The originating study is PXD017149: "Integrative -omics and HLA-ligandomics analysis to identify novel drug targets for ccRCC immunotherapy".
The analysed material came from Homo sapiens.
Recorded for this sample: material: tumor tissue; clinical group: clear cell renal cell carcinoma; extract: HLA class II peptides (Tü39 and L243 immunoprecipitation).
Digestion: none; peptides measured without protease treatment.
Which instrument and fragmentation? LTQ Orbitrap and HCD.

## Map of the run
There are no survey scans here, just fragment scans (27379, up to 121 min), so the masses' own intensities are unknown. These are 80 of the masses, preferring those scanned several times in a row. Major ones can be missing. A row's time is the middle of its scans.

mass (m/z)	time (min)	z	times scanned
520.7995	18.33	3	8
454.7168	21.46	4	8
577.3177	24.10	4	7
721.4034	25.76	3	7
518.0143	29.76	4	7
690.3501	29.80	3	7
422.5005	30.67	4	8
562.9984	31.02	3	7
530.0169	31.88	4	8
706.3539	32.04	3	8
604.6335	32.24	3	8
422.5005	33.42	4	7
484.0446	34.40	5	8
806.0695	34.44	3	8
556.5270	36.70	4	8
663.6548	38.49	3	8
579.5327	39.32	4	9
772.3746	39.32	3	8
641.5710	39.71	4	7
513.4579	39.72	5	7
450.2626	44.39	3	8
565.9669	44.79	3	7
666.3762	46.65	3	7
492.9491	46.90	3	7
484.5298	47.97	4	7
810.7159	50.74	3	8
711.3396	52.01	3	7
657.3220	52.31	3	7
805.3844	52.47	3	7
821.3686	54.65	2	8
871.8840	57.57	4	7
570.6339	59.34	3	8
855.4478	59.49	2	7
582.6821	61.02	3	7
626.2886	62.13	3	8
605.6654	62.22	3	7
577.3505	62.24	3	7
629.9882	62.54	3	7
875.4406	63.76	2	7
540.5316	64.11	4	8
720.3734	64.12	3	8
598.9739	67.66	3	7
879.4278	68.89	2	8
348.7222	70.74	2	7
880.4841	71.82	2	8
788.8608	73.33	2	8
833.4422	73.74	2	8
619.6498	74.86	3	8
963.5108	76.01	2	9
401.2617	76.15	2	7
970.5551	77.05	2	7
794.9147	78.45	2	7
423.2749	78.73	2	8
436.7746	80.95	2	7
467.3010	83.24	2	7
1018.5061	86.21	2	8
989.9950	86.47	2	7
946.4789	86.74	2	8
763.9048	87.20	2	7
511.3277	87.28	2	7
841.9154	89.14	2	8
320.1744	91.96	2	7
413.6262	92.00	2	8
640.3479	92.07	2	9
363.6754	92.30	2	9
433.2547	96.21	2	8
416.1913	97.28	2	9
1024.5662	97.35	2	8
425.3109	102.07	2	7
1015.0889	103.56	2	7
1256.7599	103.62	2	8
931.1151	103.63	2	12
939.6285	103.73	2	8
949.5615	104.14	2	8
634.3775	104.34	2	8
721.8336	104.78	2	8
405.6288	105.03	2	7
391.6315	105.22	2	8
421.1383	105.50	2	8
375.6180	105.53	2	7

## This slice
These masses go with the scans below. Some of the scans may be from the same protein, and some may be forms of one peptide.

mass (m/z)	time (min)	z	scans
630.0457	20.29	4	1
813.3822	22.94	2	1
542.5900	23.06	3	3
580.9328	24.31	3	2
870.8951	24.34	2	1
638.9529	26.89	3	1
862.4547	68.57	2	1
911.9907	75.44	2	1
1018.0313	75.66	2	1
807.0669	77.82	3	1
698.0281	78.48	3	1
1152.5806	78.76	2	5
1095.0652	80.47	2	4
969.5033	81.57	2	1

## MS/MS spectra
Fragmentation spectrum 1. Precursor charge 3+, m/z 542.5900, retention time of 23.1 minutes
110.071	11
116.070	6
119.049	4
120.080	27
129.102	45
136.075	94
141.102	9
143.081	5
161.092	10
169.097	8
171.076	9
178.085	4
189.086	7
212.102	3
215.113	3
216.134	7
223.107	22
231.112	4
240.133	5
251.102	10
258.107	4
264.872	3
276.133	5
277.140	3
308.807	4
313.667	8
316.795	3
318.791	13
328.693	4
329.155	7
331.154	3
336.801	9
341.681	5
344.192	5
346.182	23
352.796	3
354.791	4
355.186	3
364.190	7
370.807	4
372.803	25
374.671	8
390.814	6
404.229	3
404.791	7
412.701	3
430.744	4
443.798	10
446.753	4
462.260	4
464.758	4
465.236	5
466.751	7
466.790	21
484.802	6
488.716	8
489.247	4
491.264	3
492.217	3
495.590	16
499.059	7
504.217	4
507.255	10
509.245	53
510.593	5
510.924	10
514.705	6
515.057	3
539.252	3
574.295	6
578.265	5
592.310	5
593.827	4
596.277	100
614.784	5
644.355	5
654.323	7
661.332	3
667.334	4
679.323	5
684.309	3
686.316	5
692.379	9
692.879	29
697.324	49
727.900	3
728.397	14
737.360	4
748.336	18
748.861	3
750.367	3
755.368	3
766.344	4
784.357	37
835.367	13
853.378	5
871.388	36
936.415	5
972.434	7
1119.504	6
Assigned peaks: 596.277 is y5, 136.075 is imm Y, 509.245 is y4, 697.324 is y6, 784.357 is y7, 871.388 is y8, 120.080 is imm F, 346.182 is y3, 223.107 is a2, 251.102 is b2, 507.255 is b4, 161.092 is TS-28 internal, 171.076 is TS-18 internal, 972.434 is y9, 189.086 is TS internal, 329.155 is y3-17, 216.134 is SK internal, 654.323 is b5, 1119.504 is y10, 344.192 is SKQ internal, 853.378 is y8-18, 276.133 is QF internal, 578.265 is y5-18, 766.344 is y7-18, 489.247 is b4-18, 737.360 is b6-18, 755.368 is b6, 215.113 is y2-17, 412.701 is b7-18^2+, 404.229 is KQF internal, 492.217 is y4-17
Proposed sequence: YSKQFTSSTSYNRG
Probability: 99%
Protein: Fibrinogen alpha chain (FGA, P02671)

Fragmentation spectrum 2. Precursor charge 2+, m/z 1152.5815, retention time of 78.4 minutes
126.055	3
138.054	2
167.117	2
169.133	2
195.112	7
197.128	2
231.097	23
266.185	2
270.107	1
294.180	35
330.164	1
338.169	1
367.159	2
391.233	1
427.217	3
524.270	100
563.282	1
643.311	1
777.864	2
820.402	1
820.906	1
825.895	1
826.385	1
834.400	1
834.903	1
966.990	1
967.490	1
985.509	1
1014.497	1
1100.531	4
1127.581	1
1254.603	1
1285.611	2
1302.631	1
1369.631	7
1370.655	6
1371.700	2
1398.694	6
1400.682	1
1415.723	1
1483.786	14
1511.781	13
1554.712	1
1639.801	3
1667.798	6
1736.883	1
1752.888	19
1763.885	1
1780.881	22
Assigned peaks: 524.270 is y5, 294.180 is PPV internal, 231.097 is y2, 1780.881 is b17, 1752.888 is a17, 1369.631 is b13, 195.112 is PP internal, 1667.798 is b16, 1639.801 is a16, 427.217 is y4, 197.128 is PV internal, 167.117 is PP-28 internal, 169.133 is PV-28 internal, 777.864 is b15^2+, 367.159 is b4, 330.164 is y3, 834.903 is b16^2+ 13C, 1554.712 is b15, 270.107 is b3, 391.233 is PPVP internal, 1254.603 is b12, 563.282 is b11^2+, 834.400 is b16^2+, 825.895 is b16-17^2+
Proposed sequence: GPDPSSPAFRIEDANLIPPVPD
Probability: 99%
Protein: Thrombospondin-1 (THBS1, P07996)

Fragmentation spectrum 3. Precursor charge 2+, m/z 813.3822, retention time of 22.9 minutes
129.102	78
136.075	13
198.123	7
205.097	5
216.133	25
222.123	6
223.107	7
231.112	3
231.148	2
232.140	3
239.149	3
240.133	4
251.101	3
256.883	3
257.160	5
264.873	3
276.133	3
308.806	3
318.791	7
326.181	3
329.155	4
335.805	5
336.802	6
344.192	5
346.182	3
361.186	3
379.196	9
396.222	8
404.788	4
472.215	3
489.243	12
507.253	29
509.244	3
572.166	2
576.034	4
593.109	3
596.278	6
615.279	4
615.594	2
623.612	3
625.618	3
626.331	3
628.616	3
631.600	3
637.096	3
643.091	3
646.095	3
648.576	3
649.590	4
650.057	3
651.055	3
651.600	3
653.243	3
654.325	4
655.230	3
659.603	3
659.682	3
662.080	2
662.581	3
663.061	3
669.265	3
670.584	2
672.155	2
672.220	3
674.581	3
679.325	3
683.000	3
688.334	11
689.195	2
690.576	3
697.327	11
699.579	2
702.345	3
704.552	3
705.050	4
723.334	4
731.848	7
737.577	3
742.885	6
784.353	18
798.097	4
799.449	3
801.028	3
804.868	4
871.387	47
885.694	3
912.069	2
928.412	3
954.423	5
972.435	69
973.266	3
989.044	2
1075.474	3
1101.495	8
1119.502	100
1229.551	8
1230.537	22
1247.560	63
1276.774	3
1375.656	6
Same neutral mass as scan 1, in a different charge state and at about the same time. Recurring here: that scan's y3, y4, y5, y6, y7, y8, y9 and y10.
Assigned peaks: 1119.502 is y10, 972.435 is y9, 1247.560 is y11, 871.387 is y8, 507.253 is b4, 216.133 is SK internal, 1230.537 is y11-17, 784.353 is y7, 136.075 is imm Y, 489.243 is b4-18, 688.334 is y12^2+, 697.327 is y6, 379.196 is b3, 1101.495 is y10-18, 1229.551 is y11-18, 731.848 is y13^2+, 223.107 is a2, 198.123 is SK-18 internal, 1375.656 is y12, 596.278 is y5, 954.423 is y9-18, 344.192 is SKQ internal, 257.160 is KQ internal, 804.868 is precursor-17^2+, 329.155 is y3-17, 615.279 is y11-18^2+, 723.334 is y13-17^2+, 654.325 is b5, 276.133 is QF internal, 509.244 is y4, 361.186 is b3-18, 232.140 is y2, 346.182 is y3, 626.331 is a5, 251.101 is b2, 326.181 is SKQ-18 internal
Proposed sequence: YSKQFTSSTSYNRG
Probability: 99%
Protein: Fibrinogen alpha chain (FGA, P02671)

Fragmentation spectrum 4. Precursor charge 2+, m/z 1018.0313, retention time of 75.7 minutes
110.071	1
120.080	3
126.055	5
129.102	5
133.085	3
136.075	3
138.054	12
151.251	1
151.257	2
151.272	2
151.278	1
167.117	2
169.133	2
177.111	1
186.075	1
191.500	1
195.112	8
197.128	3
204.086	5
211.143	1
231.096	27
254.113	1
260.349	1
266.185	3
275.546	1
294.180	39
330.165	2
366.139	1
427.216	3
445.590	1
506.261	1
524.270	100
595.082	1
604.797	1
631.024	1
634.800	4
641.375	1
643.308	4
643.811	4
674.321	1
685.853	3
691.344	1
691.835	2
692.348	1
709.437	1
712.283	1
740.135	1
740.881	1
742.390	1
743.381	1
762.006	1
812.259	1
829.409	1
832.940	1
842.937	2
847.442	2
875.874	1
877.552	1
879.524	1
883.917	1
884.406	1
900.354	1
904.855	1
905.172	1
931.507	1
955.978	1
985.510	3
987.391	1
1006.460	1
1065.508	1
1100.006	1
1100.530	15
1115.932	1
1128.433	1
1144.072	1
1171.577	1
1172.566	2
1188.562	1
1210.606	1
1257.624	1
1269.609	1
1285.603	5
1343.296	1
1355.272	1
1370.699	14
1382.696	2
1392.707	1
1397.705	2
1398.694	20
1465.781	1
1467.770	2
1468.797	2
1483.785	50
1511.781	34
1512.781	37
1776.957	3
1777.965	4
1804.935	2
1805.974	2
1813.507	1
Relative to scan 2, this peptide measures about 269.10 Da lighter. Recurring here: scan 2's y2, y3, y4 and y5. Moved by the same mass, divided by the ion's charge: scan 2's b12 to 985.510 (b9 here), b13 to 1100.530 (b10 here), b15 to 1285.603 (b12 here), b15^2+ to 643.308 (b12^2+ here), b16 to 1398.694 (b13 here).
Assigned peaks: 524.270 is y5, 1483.785 is a14, 294.180 is PPV internal, 1512.781 is b14 13C, 1511.781 is b14, 231.096 is y2, 1398.694 is b13, 1100.530 is b10, 1370.699 is a13, 195.112 is PP internal, 1285.603 is b12, 1777.965 is a17 13C, 643.811 is b12^2+ 13C, 643.308 is b12^2+, 634.800 is b12-17^2+, 427.216 is y4, 985.510 is b9, 1776.957 is a17, 120.080 is imm F, 197.128 is PV internal, 169.133 is PV-28 internal, 330.165 is y3, 167.117 is PP-28 internal, 1804.935 is b17, 847.442 is y8-17, 743.381 is b7, 1171.577 is b11, 254.113 is b3-18, 691.344 is b13-17^2+, 211.143 is IP internal, 506.261 is y5-18, 1257.624 is a12
Proposed sequence: PSSPAFRIEDANLIPPVPD
Probability: 99%
Protein: Thrombospondin-1 (THBS1, P07996)

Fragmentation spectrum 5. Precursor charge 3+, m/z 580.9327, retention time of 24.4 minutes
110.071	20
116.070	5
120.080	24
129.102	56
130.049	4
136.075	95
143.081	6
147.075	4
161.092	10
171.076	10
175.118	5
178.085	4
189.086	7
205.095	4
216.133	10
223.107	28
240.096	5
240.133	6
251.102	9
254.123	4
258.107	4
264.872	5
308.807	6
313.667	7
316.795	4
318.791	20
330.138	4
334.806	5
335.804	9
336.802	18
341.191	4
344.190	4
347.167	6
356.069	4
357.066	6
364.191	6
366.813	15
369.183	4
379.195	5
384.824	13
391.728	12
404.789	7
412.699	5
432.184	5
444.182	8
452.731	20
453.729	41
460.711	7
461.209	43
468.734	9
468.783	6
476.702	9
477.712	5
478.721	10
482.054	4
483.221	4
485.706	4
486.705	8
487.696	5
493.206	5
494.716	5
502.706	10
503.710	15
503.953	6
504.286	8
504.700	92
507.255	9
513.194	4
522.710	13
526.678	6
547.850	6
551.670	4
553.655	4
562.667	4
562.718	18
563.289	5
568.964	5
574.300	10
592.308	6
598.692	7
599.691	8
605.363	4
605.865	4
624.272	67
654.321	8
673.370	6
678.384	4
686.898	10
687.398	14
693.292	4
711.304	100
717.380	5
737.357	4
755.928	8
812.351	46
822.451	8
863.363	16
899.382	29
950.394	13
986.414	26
Against scan 3, this peptide measures about 115.03 Da heavier. Recurring here: that scan's b2, b3, b4 and b5. Moved by the same mass: scan 3's y2 to 347.167 (y3 here), y3 to 461.209 (y4 here), y4 to 624.272 (y5 here), y5 to 711.304 (y6 here), y6 to 812.351 (y7 here).
Assigned peaks: 711.304 is y6, 136.075 is imm Y, 624.272 is y5, 812.351 is y7, 461.209 is y4, 899.382 is y8, 223.107 is a2, 986.414 is y9, 120.080 is imm F, 171.076 is TS-18 internal, 161.092 is TS-28 internal, 216.133 is SK internal, 507.255 is b4, 251.102 is b2, 654.321 is b5, 444.182 is y4-17, 189.086 is TS internal, 347.167 is y3, 412.699 is b7-18^2+, 379.195 is b3, 344.190 is SKQ internal, 693.292 is y6-18, 330.138 is y3-17, 737.357 is b6-18, 369.183 is b6-18^2+
Proposed sequence: YSKQFTSSTSYNRGD
Probability: 99%
Protein: Fibrinogen alpha chain (FGA, P02671)

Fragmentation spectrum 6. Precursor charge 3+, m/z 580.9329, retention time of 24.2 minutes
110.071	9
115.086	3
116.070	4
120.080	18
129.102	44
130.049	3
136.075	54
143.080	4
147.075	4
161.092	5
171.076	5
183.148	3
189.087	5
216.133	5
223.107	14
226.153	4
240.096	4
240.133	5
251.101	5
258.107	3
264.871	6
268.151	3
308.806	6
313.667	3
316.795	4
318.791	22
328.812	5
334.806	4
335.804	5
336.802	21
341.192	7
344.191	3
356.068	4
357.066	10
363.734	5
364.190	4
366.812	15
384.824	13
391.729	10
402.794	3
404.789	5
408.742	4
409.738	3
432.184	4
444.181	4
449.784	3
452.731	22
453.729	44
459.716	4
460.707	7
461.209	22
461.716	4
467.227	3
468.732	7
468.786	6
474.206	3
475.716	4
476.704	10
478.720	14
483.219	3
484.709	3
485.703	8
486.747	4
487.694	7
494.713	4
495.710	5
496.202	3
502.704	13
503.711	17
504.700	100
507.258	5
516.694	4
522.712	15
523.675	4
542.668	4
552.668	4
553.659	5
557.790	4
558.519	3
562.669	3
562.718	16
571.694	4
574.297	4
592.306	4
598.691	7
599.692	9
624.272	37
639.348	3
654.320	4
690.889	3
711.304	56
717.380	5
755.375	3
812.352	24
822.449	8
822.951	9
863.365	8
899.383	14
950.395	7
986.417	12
Same precursor as scan 5 and at about the same time. Shared peaks include that scan's b4, b5, y4, y5, y6, y7, y8 and y9.
Assigned peaks: 711.304 is y6, 136.075 is imm Y, 624.272 is y5, 812.352 is y7, 461.209 is y4, 120.080 is imm F, 223.107 is a2, 899.383 is y8, 986.417 is y9, 507.258 is b4, 251.101 is b2, 654.320 is b5, 444.181 is y4-17, 755.375 is b6, 484.709 is y9-18^2+, 344.191 is SKQ internal
Proposed sequence: YSKQFTSSTSYNRGD
Probability: 99%
Protein: Fibrinogen alpha chain (FGA, P02671)

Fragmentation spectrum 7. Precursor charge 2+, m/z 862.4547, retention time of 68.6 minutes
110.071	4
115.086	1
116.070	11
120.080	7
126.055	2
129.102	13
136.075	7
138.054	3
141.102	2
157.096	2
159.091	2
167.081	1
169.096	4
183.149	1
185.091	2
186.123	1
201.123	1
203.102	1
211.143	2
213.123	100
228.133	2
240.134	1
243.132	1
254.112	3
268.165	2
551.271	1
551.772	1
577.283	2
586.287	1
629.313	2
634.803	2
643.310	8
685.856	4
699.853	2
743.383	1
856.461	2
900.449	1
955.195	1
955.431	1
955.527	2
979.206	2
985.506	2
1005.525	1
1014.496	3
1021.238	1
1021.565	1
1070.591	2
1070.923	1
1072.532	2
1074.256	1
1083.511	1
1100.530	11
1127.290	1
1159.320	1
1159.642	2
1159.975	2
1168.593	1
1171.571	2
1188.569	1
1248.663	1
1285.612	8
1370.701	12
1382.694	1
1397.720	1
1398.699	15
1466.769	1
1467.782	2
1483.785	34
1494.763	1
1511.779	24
Against scan 4, this peptide measures about 311.15 Da lighter. Shared peaks include scan 4's b7, b9, b10, b11, b12, b12^2+, b13 and b14. Shifted by that mass: scan 4's y5 to 213.123 (y2 here).
Assigned peaks: 213.123 is y2, 1483.785 is a14, 1511.779 is b14, 1398.699 is b13, 1370.701 is a13, 1100.530 is b10, 116.070 is y1, 643.310 is b12^2+, 1285.612 is b12, 120.080 is imm F, 169.096 is PA internal, 254.112 is b3-18, 1171.571 is b11, 141.102 is PA-28 internal, 185.091 is b2, 699.853 is b13^2+, 1072.532 is a10, 985.506 is b9, 634.803 is b12-17^2+, 157.096 is a2, 211.143 is IP internal, 228.133 is NL internal, 856.461 is b8, 577.283 is b11-18^2+, 167.081 is b2-18, 743.383 is b7, 586.287 is b11^2+, 1083.511 is b10-17, 183.149 is IP-28 internal, 243.132 is IE internal, 1494.763 is b14-17
Proposed sequence: PSSPAFRIEDANLIPP
Probability: 99%
Protein: Thrombospondin-1 (THBS1, P07996)

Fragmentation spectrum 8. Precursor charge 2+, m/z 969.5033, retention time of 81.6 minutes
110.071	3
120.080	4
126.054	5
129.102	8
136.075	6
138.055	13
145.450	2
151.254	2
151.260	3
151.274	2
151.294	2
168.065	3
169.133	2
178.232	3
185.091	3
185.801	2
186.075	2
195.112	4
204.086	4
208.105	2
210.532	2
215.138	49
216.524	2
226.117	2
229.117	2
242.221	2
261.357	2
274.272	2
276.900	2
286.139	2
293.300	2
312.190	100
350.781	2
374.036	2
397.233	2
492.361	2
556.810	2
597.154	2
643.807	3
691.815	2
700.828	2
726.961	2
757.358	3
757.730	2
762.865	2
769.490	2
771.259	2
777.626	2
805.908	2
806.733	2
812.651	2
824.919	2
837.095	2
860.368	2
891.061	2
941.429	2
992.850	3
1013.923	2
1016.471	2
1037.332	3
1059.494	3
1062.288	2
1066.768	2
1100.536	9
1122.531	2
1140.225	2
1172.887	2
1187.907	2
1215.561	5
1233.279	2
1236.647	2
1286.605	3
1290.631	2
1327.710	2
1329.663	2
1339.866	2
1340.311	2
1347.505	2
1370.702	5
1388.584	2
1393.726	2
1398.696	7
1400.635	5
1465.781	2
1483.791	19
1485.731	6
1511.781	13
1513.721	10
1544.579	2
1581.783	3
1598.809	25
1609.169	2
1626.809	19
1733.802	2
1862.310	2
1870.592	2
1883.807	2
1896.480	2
Assigned peaks: 312.190 is y3, 215.138 is y2, 1598.809 is a15, 1626.809 is b15, 1513.721 is b14, 1100.536 is b10, 1485.731 is a14, 1215.561 is b11, 1400.635 is b13, 120.080 is imm F, 195.112 is PP internal, 185.091 is a2, 757.358 is b14^2+, 643.807 is b12^2+, 1286.605 is b12, 700.828 is b13^2+, 691.815 is b13-18^2+
Proposed sequence: DPSSPAFRIEDANLIPPV
Probability: 90%
Protein: Thrombospondin-1 (THBS1, P07996)

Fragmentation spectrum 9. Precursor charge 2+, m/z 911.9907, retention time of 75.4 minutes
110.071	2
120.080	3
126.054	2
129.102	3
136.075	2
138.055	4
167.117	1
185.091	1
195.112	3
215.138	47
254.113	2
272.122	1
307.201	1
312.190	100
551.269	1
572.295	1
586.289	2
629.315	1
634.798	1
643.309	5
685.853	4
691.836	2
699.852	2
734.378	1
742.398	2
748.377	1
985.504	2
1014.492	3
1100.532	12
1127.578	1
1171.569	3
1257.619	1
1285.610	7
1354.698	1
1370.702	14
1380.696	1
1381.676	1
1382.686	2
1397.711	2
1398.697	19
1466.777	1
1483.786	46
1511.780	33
Against scan 7, the neutral mass is about 99.07 Da heavier. Recurring here: scan 7's b10, b11, b11^2+, b12, b12^2+, b13, b13^2+ and b14. Shifted by that mass: that scan's y1 to 215.138 (y2 here), y2 to 312.190 (y3 here).
Assigned peaks: 312.190 is y3, 215.138 is y2, 1483.786 is a14, 1511.780 is b14, 1398.697 is b13, 1370.702 is a13, 1100.532 is b10, 1285.610 is b12, 643.309 is b12^2+, 120.080 is imm F, 195.112 is PP internal, 1171.569 is b11, 985.504 is b9, 699.852 is b13^2+, 254.113 is b3-18, 586.289 is b11^2+, 1382.686 is b13-17 13C, 1257.619 is a12, 634.798 is b12-17^2+, 167.117 is PP-28 internal, 1380.696 is b13-18, 185.091 is b2, 1381.676 is b13-17, 272.122 is b3
Proposed sequence: PSSPAFRIEDANLIPPV
Probability: 99%
Protein: Thrombospondin-1 (THBS1, P07996)

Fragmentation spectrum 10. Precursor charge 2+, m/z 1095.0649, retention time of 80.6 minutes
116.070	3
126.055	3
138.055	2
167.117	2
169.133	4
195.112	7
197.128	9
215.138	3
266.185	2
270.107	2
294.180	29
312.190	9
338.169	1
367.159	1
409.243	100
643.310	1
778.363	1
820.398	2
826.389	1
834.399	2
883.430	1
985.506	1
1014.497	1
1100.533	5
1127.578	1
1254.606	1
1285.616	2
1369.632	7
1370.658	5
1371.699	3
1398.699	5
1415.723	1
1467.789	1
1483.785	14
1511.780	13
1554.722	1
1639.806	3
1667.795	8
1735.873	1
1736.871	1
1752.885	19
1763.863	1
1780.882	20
Against scan 2, the neutral mass is about 115.03 Da lighter. Recurring here: that scan's b3, b4, b12, b13, b15, b16, b16^2+ and b17. Shifted by that mass: that scan's y3 to 215.138 (y2 here), y4 to 312.190 (y3 here), y5 to 409.243 (y4 here).
Assigned peaks: 409.243 is y4, 294.180 is y3-18, 1780.882 is b17, 1752.885 is a17, 197.128 is y2-18, 312.190 is y3, 1667.795 is b16, 1369.632 is b13, 195.112 is PP internal, 1639.806 is a16, 116.070 is y1, 215.138 is y2, 270.107 is b3, 834.399 is b16^2+, 167.117 is PP-28 internal, 367.159 is b4, 1254.606 is b12, 1554.722 is b15, 1763.863 is b17-17
Proposed sequence: GPDPSSPAFRIEDANLIPPVP
Probability: 99%
Protein: Thrombospondin-1 (THBS1, P07996)

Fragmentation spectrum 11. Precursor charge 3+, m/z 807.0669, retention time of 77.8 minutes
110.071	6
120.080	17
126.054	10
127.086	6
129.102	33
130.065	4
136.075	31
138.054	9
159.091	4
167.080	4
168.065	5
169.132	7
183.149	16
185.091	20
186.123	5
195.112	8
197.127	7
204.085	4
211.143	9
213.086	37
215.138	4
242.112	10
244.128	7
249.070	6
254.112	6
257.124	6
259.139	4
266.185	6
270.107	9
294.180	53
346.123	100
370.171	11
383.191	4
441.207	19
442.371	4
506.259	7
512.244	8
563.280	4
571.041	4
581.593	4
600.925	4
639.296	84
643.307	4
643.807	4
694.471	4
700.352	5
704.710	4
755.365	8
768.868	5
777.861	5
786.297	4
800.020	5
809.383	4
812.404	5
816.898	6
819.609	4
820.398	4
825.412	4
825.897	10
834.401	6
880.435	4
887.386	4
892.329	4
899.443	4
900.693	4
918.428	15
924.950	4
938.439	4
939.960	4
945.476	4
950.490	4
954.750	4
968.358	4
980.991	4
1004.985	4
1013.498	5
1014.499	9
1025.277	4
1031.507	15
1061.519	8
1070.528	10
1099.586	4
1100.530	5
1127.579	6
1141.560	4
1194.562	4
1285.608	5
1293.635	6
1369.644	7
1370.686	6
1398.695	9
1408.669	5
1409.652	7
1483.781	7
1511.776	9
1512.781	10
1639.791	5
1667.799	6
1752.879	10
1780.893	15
Against scan 2, this peptide measures about 115.03 Da heavier. Recurring here: that scan's b3, b11^2+, b13, b15^2+, b16, b16^2+ and b17. Moved by the same mass: scan 2's y2 to 346.123 (y3 here), y5 to 639.296 (y6 here).
Assigned peaks: 346.123 is y3, 639.296 is y6, 294.180 is PPV internal, 120.080 is imm F, 1780.893 is b17, 825.897 is b16-17^2+, 242.112 is a3, 1752.879 is a17, 270.107 is b3, 1369.644 is b13, 506.259 is PPVPD internal, 249.070 is y2, 1667.799 is b16, 127.086 is a2, 834.401 is b16^2+, 1639.791 is a16, 777.861 is b15^2+, 563.280 is b11^2+
Proposed sequence: GPDPSSPAFRIEDANLIPPVPDD
Probability: 90%
Protein: Thrombospondin-1 (THBS1, P07996)

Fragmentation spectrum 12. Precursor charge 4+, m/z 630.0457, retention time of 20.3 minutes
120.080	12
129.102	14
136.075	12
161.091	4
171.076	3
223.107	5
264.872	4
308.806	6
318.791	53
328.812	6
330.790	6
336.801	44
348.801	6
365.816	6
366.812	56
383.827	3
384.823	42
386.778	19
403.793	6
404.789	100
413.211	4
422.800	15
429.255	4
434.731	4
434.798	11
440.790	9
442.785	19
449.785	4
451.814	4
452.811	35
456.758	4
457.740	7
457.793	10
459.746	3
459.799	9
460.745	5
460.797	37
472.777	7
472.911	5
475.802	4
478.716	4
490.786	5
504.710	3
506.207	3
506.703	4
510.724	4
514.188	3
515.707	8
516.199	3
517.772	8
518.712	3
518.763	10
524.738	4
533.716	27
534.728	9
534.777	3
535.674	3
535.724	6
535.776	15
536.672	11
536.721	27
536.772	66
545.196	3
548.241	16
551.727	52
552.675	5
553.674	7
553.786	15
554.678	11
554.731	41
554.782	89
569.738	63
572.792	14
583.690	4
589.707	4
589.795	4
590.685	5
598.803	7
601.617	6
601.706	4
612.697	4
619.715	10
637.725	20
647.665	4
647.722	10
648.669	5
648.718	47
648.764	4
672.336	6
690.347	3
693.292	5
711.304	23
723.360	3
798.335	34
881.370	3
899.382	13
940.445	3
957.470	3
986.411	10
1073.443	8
Assigned peaks: 798.335 is y7, 711.304 is y6, 548.241 is y5, 899.382 is y8, 136.075 is imm Y, 120.080 is imm F, 986.411 is y9, 1073.443 is y10, 598.803 is b11^2+, 672.336 is b12^2+, 693.292 is y6-18, 589.795 is b11-18^2+, 429.255 is b4, 881.370 is y8-18, 940.445 is b9, 690.347 is b7, 534.777 is b10^2+
Proposed sequence: SRGKSSSYSKQFTSSTSYNRGDS
Probability: 90%
Protein: Fibrinogen alpha chain (FGA, P02671)

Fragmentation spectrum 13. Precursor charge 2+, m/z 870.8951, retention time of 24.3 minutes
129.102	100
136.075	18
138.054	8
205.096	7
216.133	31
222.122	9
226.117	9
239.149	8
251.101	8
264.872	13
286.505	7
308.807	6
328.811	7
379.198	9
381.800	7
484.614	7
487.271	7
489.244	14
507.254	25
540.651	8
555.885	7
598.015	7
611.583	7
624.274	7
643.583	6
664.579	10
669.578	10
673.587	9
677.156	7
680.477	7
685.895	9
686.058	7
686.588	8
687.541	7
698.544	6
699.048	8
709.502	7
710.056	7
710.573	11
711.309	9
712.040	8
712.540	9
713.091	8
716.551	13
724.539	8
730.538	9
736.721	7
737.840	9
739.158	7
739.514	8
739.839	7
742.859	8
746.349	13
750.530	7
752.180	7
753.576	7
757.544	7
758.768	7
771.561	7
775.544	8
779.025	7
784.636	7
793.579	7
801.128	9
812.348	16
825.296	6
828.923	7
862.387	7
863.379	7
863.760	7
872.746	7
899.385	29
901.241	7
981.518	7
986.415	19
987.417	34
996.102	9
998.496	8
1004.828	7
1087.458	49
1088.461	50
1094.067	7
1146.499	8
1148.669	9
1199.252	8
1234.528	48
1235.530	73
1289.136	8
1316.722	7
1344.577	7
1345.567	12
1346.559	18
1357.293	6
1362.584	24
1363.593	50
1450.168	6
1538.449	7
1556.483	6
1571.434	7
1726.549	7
Same neutral mass as scan 5, in a different charge state and at about the same time. The peaks in common include that scan's b2, b3, b4, y5, y6, y7, y8 and y9.
Assigned peaks: 1235.530 is y11 13C, 1088.461 is y10 13C, 1087.458 is y10, 1234.528 is y11, 899.385 is y8, 507.254 is b4, 1362.584 is y12, 986.415 is y9, 136.075 is imm Y, 1346.559 is y12-17 13C, 812.348 is y7, 489.244 is b4-18, 1345.567 is y12-17, 711.309 is y6, 379.198 is b3, 251.101 is b2, 624.274 is y5, 862.387 is precursor-17^2+, 1344.577 is y12-18
Proposed sequence: YSKQFTSSTSYNRGD
Probability: 99%
Protein: Fibrinogen alpha chain (FGA, P02671)

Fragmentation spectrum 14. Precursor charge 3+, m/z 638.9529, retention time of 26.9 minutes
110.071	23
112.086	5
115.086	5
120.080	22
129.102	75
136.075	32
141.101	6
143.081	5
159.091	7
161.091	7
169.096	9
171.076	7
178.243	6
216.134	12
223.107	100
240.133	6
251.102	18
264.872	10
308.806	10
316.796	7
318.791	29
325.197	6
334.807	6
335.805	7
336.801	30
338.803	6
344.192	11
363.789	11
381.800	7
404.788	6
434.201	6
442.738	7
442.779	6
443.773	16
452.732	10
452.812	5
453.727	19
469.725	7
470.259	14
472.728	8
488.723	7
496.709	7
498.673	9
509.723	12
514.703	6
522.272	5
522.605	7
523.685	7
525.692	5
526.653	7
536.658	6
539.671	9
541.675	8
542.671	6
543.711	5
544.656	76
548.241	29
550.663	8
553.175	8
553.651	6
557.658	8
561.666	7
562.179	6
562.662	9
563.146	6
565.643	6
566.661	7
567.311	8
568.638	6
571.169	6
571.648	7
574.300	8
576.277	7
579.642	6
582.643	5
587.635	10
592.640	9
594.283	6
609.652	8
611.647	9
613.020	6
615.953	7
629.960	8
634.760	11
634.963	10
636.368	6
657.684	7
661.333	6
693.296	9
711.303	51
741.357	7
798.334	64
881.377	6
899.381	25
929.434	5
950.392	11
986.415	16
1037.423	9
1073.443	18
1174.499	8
Compared with scan 6, this peptide measures about 174.06 Da heavier. Shifted by that mass: scan 6's b6 to 929.434 (b8 here), y5 to 798.334 (y7 here), y7 to 986.415 (y9 here), y8 to 1073.443 (y10 here).
Assigned peaks: 223.107 is a2, 798.334 is y7, 711.303 is y6, 136.075 is imm Y, 548.241 is y5, 899.381 is y8, 120.080 is imm F, 1073.443 is y10, 251.102 is b2, 986.415 is y9, 344.192 is SKQ internal, 693.296 is y6-18, 1174.499 is y11, 741.357 is b6, 576.277 is b5-18, 881.377 is y8-18, 594.283 is b5, 434.201 is y4, 929.434 is b8, 112.086 is imm R-17
Proposed sequence: SYSKQFTSSTSYNRGDS
Probability: 99%
Protein: Fibrinogen alpha chain (FGA, P02671)

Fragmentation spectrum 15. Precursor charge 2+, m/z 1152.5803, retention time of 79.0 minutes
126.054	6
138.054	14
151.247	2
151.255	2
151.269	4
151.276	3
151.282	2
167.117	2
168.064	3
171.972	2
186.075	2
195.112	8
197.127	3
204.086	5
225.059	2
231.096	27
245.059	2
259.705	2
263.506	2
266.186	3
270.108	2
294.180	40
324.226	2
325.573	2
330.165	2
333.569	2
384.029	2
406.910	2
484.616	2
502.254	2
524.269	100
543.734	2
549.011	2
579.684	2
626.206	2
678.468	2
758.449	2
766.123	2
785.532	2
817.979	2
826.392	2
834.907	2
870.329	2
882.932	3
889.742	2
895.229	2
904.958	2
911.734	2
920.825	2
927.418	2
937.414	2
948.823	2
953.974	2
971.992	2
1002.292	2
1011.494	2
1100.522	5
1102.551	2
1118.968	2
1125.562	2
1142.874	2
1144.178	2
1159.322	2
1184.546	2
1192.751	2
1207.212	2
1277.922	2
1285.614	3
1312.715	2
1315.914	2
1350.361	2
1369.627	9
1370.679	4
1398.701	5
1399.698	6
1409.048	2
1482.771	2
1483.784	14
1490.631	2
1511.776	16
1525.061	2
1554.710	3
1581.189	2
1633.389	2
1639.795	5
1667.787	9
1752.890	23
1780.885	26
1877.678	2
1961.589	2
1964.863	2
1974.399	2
Same precursor as scan 2. Recurring here: scan 2's b3, b13, b15, b16, b17, y2, y3 and y5.
Assigned peaks: 524.269 is y5, 294.180 is PPV internal, 231.096 is y2, 1780.885 is b17, 1752.890 is a17, 1667.787 is b16, 1369.627 is b13, 1639.795 is a16, 1554.710 is b15, 330.165 is y3, 270.108 is b3, 1125.562 is b11, 324.226 is LIP internal
Proposed sequence: GPDPSSPAFRIEDANLIPPVPD
Probability: 90%
Protein: Thrombospondin-1 (THBS1, P07996)

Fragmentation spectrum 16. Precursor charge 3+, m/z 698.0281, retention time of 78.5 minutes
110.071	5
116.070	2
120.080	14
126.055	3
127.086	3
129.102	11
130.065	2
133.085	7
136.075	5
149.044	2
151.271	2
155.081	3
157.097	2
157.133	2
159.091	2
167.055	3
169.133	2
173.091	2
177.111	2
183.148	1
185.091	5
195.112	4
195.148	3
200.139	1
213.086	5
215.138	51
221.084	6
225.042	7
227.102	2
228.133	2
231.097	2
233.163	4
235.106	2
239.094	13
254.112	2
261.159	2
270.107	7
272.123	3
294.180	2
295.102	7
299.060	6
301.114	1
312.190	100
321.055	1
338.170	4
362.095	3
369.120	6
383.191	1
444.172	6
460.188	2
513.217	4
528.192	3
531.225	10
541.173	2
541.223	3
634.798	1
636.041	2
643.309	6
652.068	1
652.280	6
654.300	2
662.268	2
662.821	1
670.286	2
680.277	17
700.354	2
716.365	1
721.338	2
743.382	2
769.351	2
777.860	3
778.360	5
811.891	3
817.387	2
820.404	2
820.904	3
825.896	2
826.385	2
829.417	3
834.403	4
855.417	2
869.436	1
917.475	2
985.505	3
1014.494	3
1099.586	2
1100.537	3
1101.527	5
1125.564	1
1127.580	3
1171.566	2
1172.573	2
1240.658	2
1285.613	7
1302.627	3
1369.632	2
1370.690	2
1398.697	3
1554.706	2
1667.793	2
Compared with scan 10, the neutral mass is about 97.05 Da lighter. Recurring here: scan 10's b3, b13, b15, b16 and b16^2+. Moved by the same mass: scan 10's y3 to 215.138 (y2 here), y4 to 312.190 (y3 here).
Assigned peaks: 312.190 is y3, 215.138 is y2, 120.080 is imm F, 270.107 is b3, 213.086 is PD internal, 778.360 is b15^2+ 13C, 185.091 is PS internal, 834.403 is b16^2+, 195.112 is PP internal, 541.223 is b6, 127.086 is a2, 777.860 is b15^2+, 272.123 is PSS internal, 155.081 is b2, 254.112 is PSS-18 internal, 1554.706 is b15, 294.180 is y3-18, 1369.632 is b13, 228.133 is NL internal, 769.351 is b15-17^2+, 157.097 is PS-28 internal, 1667.793 is b16, 200.139 is NL-28 internal, 1125.564 is b11, 301.114 is DAN internal
Proposed sequence: GPDPSSPAFRIEDANLIPPV
Probability: 90%
Protein: Thrombospondin-1 (THBS1, P07996)

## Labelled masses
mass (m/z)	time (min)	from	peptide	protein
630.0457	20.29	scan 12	SRGKSSSYSKQFTSSTSYNRGDS	FGA
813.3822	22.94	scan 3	YSKQFTSSTSYNRG	FGA
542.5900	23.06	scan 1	YSKQFTSSTSYNRG	FGA
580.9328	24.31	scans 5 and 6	YSKQFTSSTSYNRGD	FGA
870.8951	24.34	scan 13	YSKQFTSSTSYNRGD	FGA
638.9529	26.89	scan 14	SYSKQFTSSTSYNRGDS	FGA
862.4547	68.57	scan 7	PSSPAFRIEDANLIPP	THBS1
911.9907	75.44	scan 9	PSSPAFRIEDANLIPPV	THBS1
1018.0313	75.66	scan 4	PSSPAFRIEDANLIPPVPD	THBS1
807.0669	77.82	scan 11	GPDPSSPAFRIEDANLIPPVPDD	THBS1
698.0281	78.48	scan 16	GPDPSSPAFRIEDANLIPPV	THBS1
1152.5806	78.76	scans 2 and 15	GPDPSSPAFRIEDANLIPPVPD	THBS1
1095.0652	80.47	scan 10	GPDPSSPAFRIEDANLIPPVP	THBS1
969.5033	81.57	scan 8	DPSSPAFRIEDANLIPPV	THBS1

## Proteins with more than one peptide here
- Scans 1, 3, 5, 6, 12, 13 and 14: 4 peptides of Fibrinogen alpha chain (FGA, P02671). These scans cover residues 572-594 of its 866 residues.
- Scans 2, 4, 7, 8, 9, 10, 11, 15 and 16: 8 peptides of Thrombospondin-1 (THBS1, P07996). These scans cover residues 51-73 of its 1170 residues.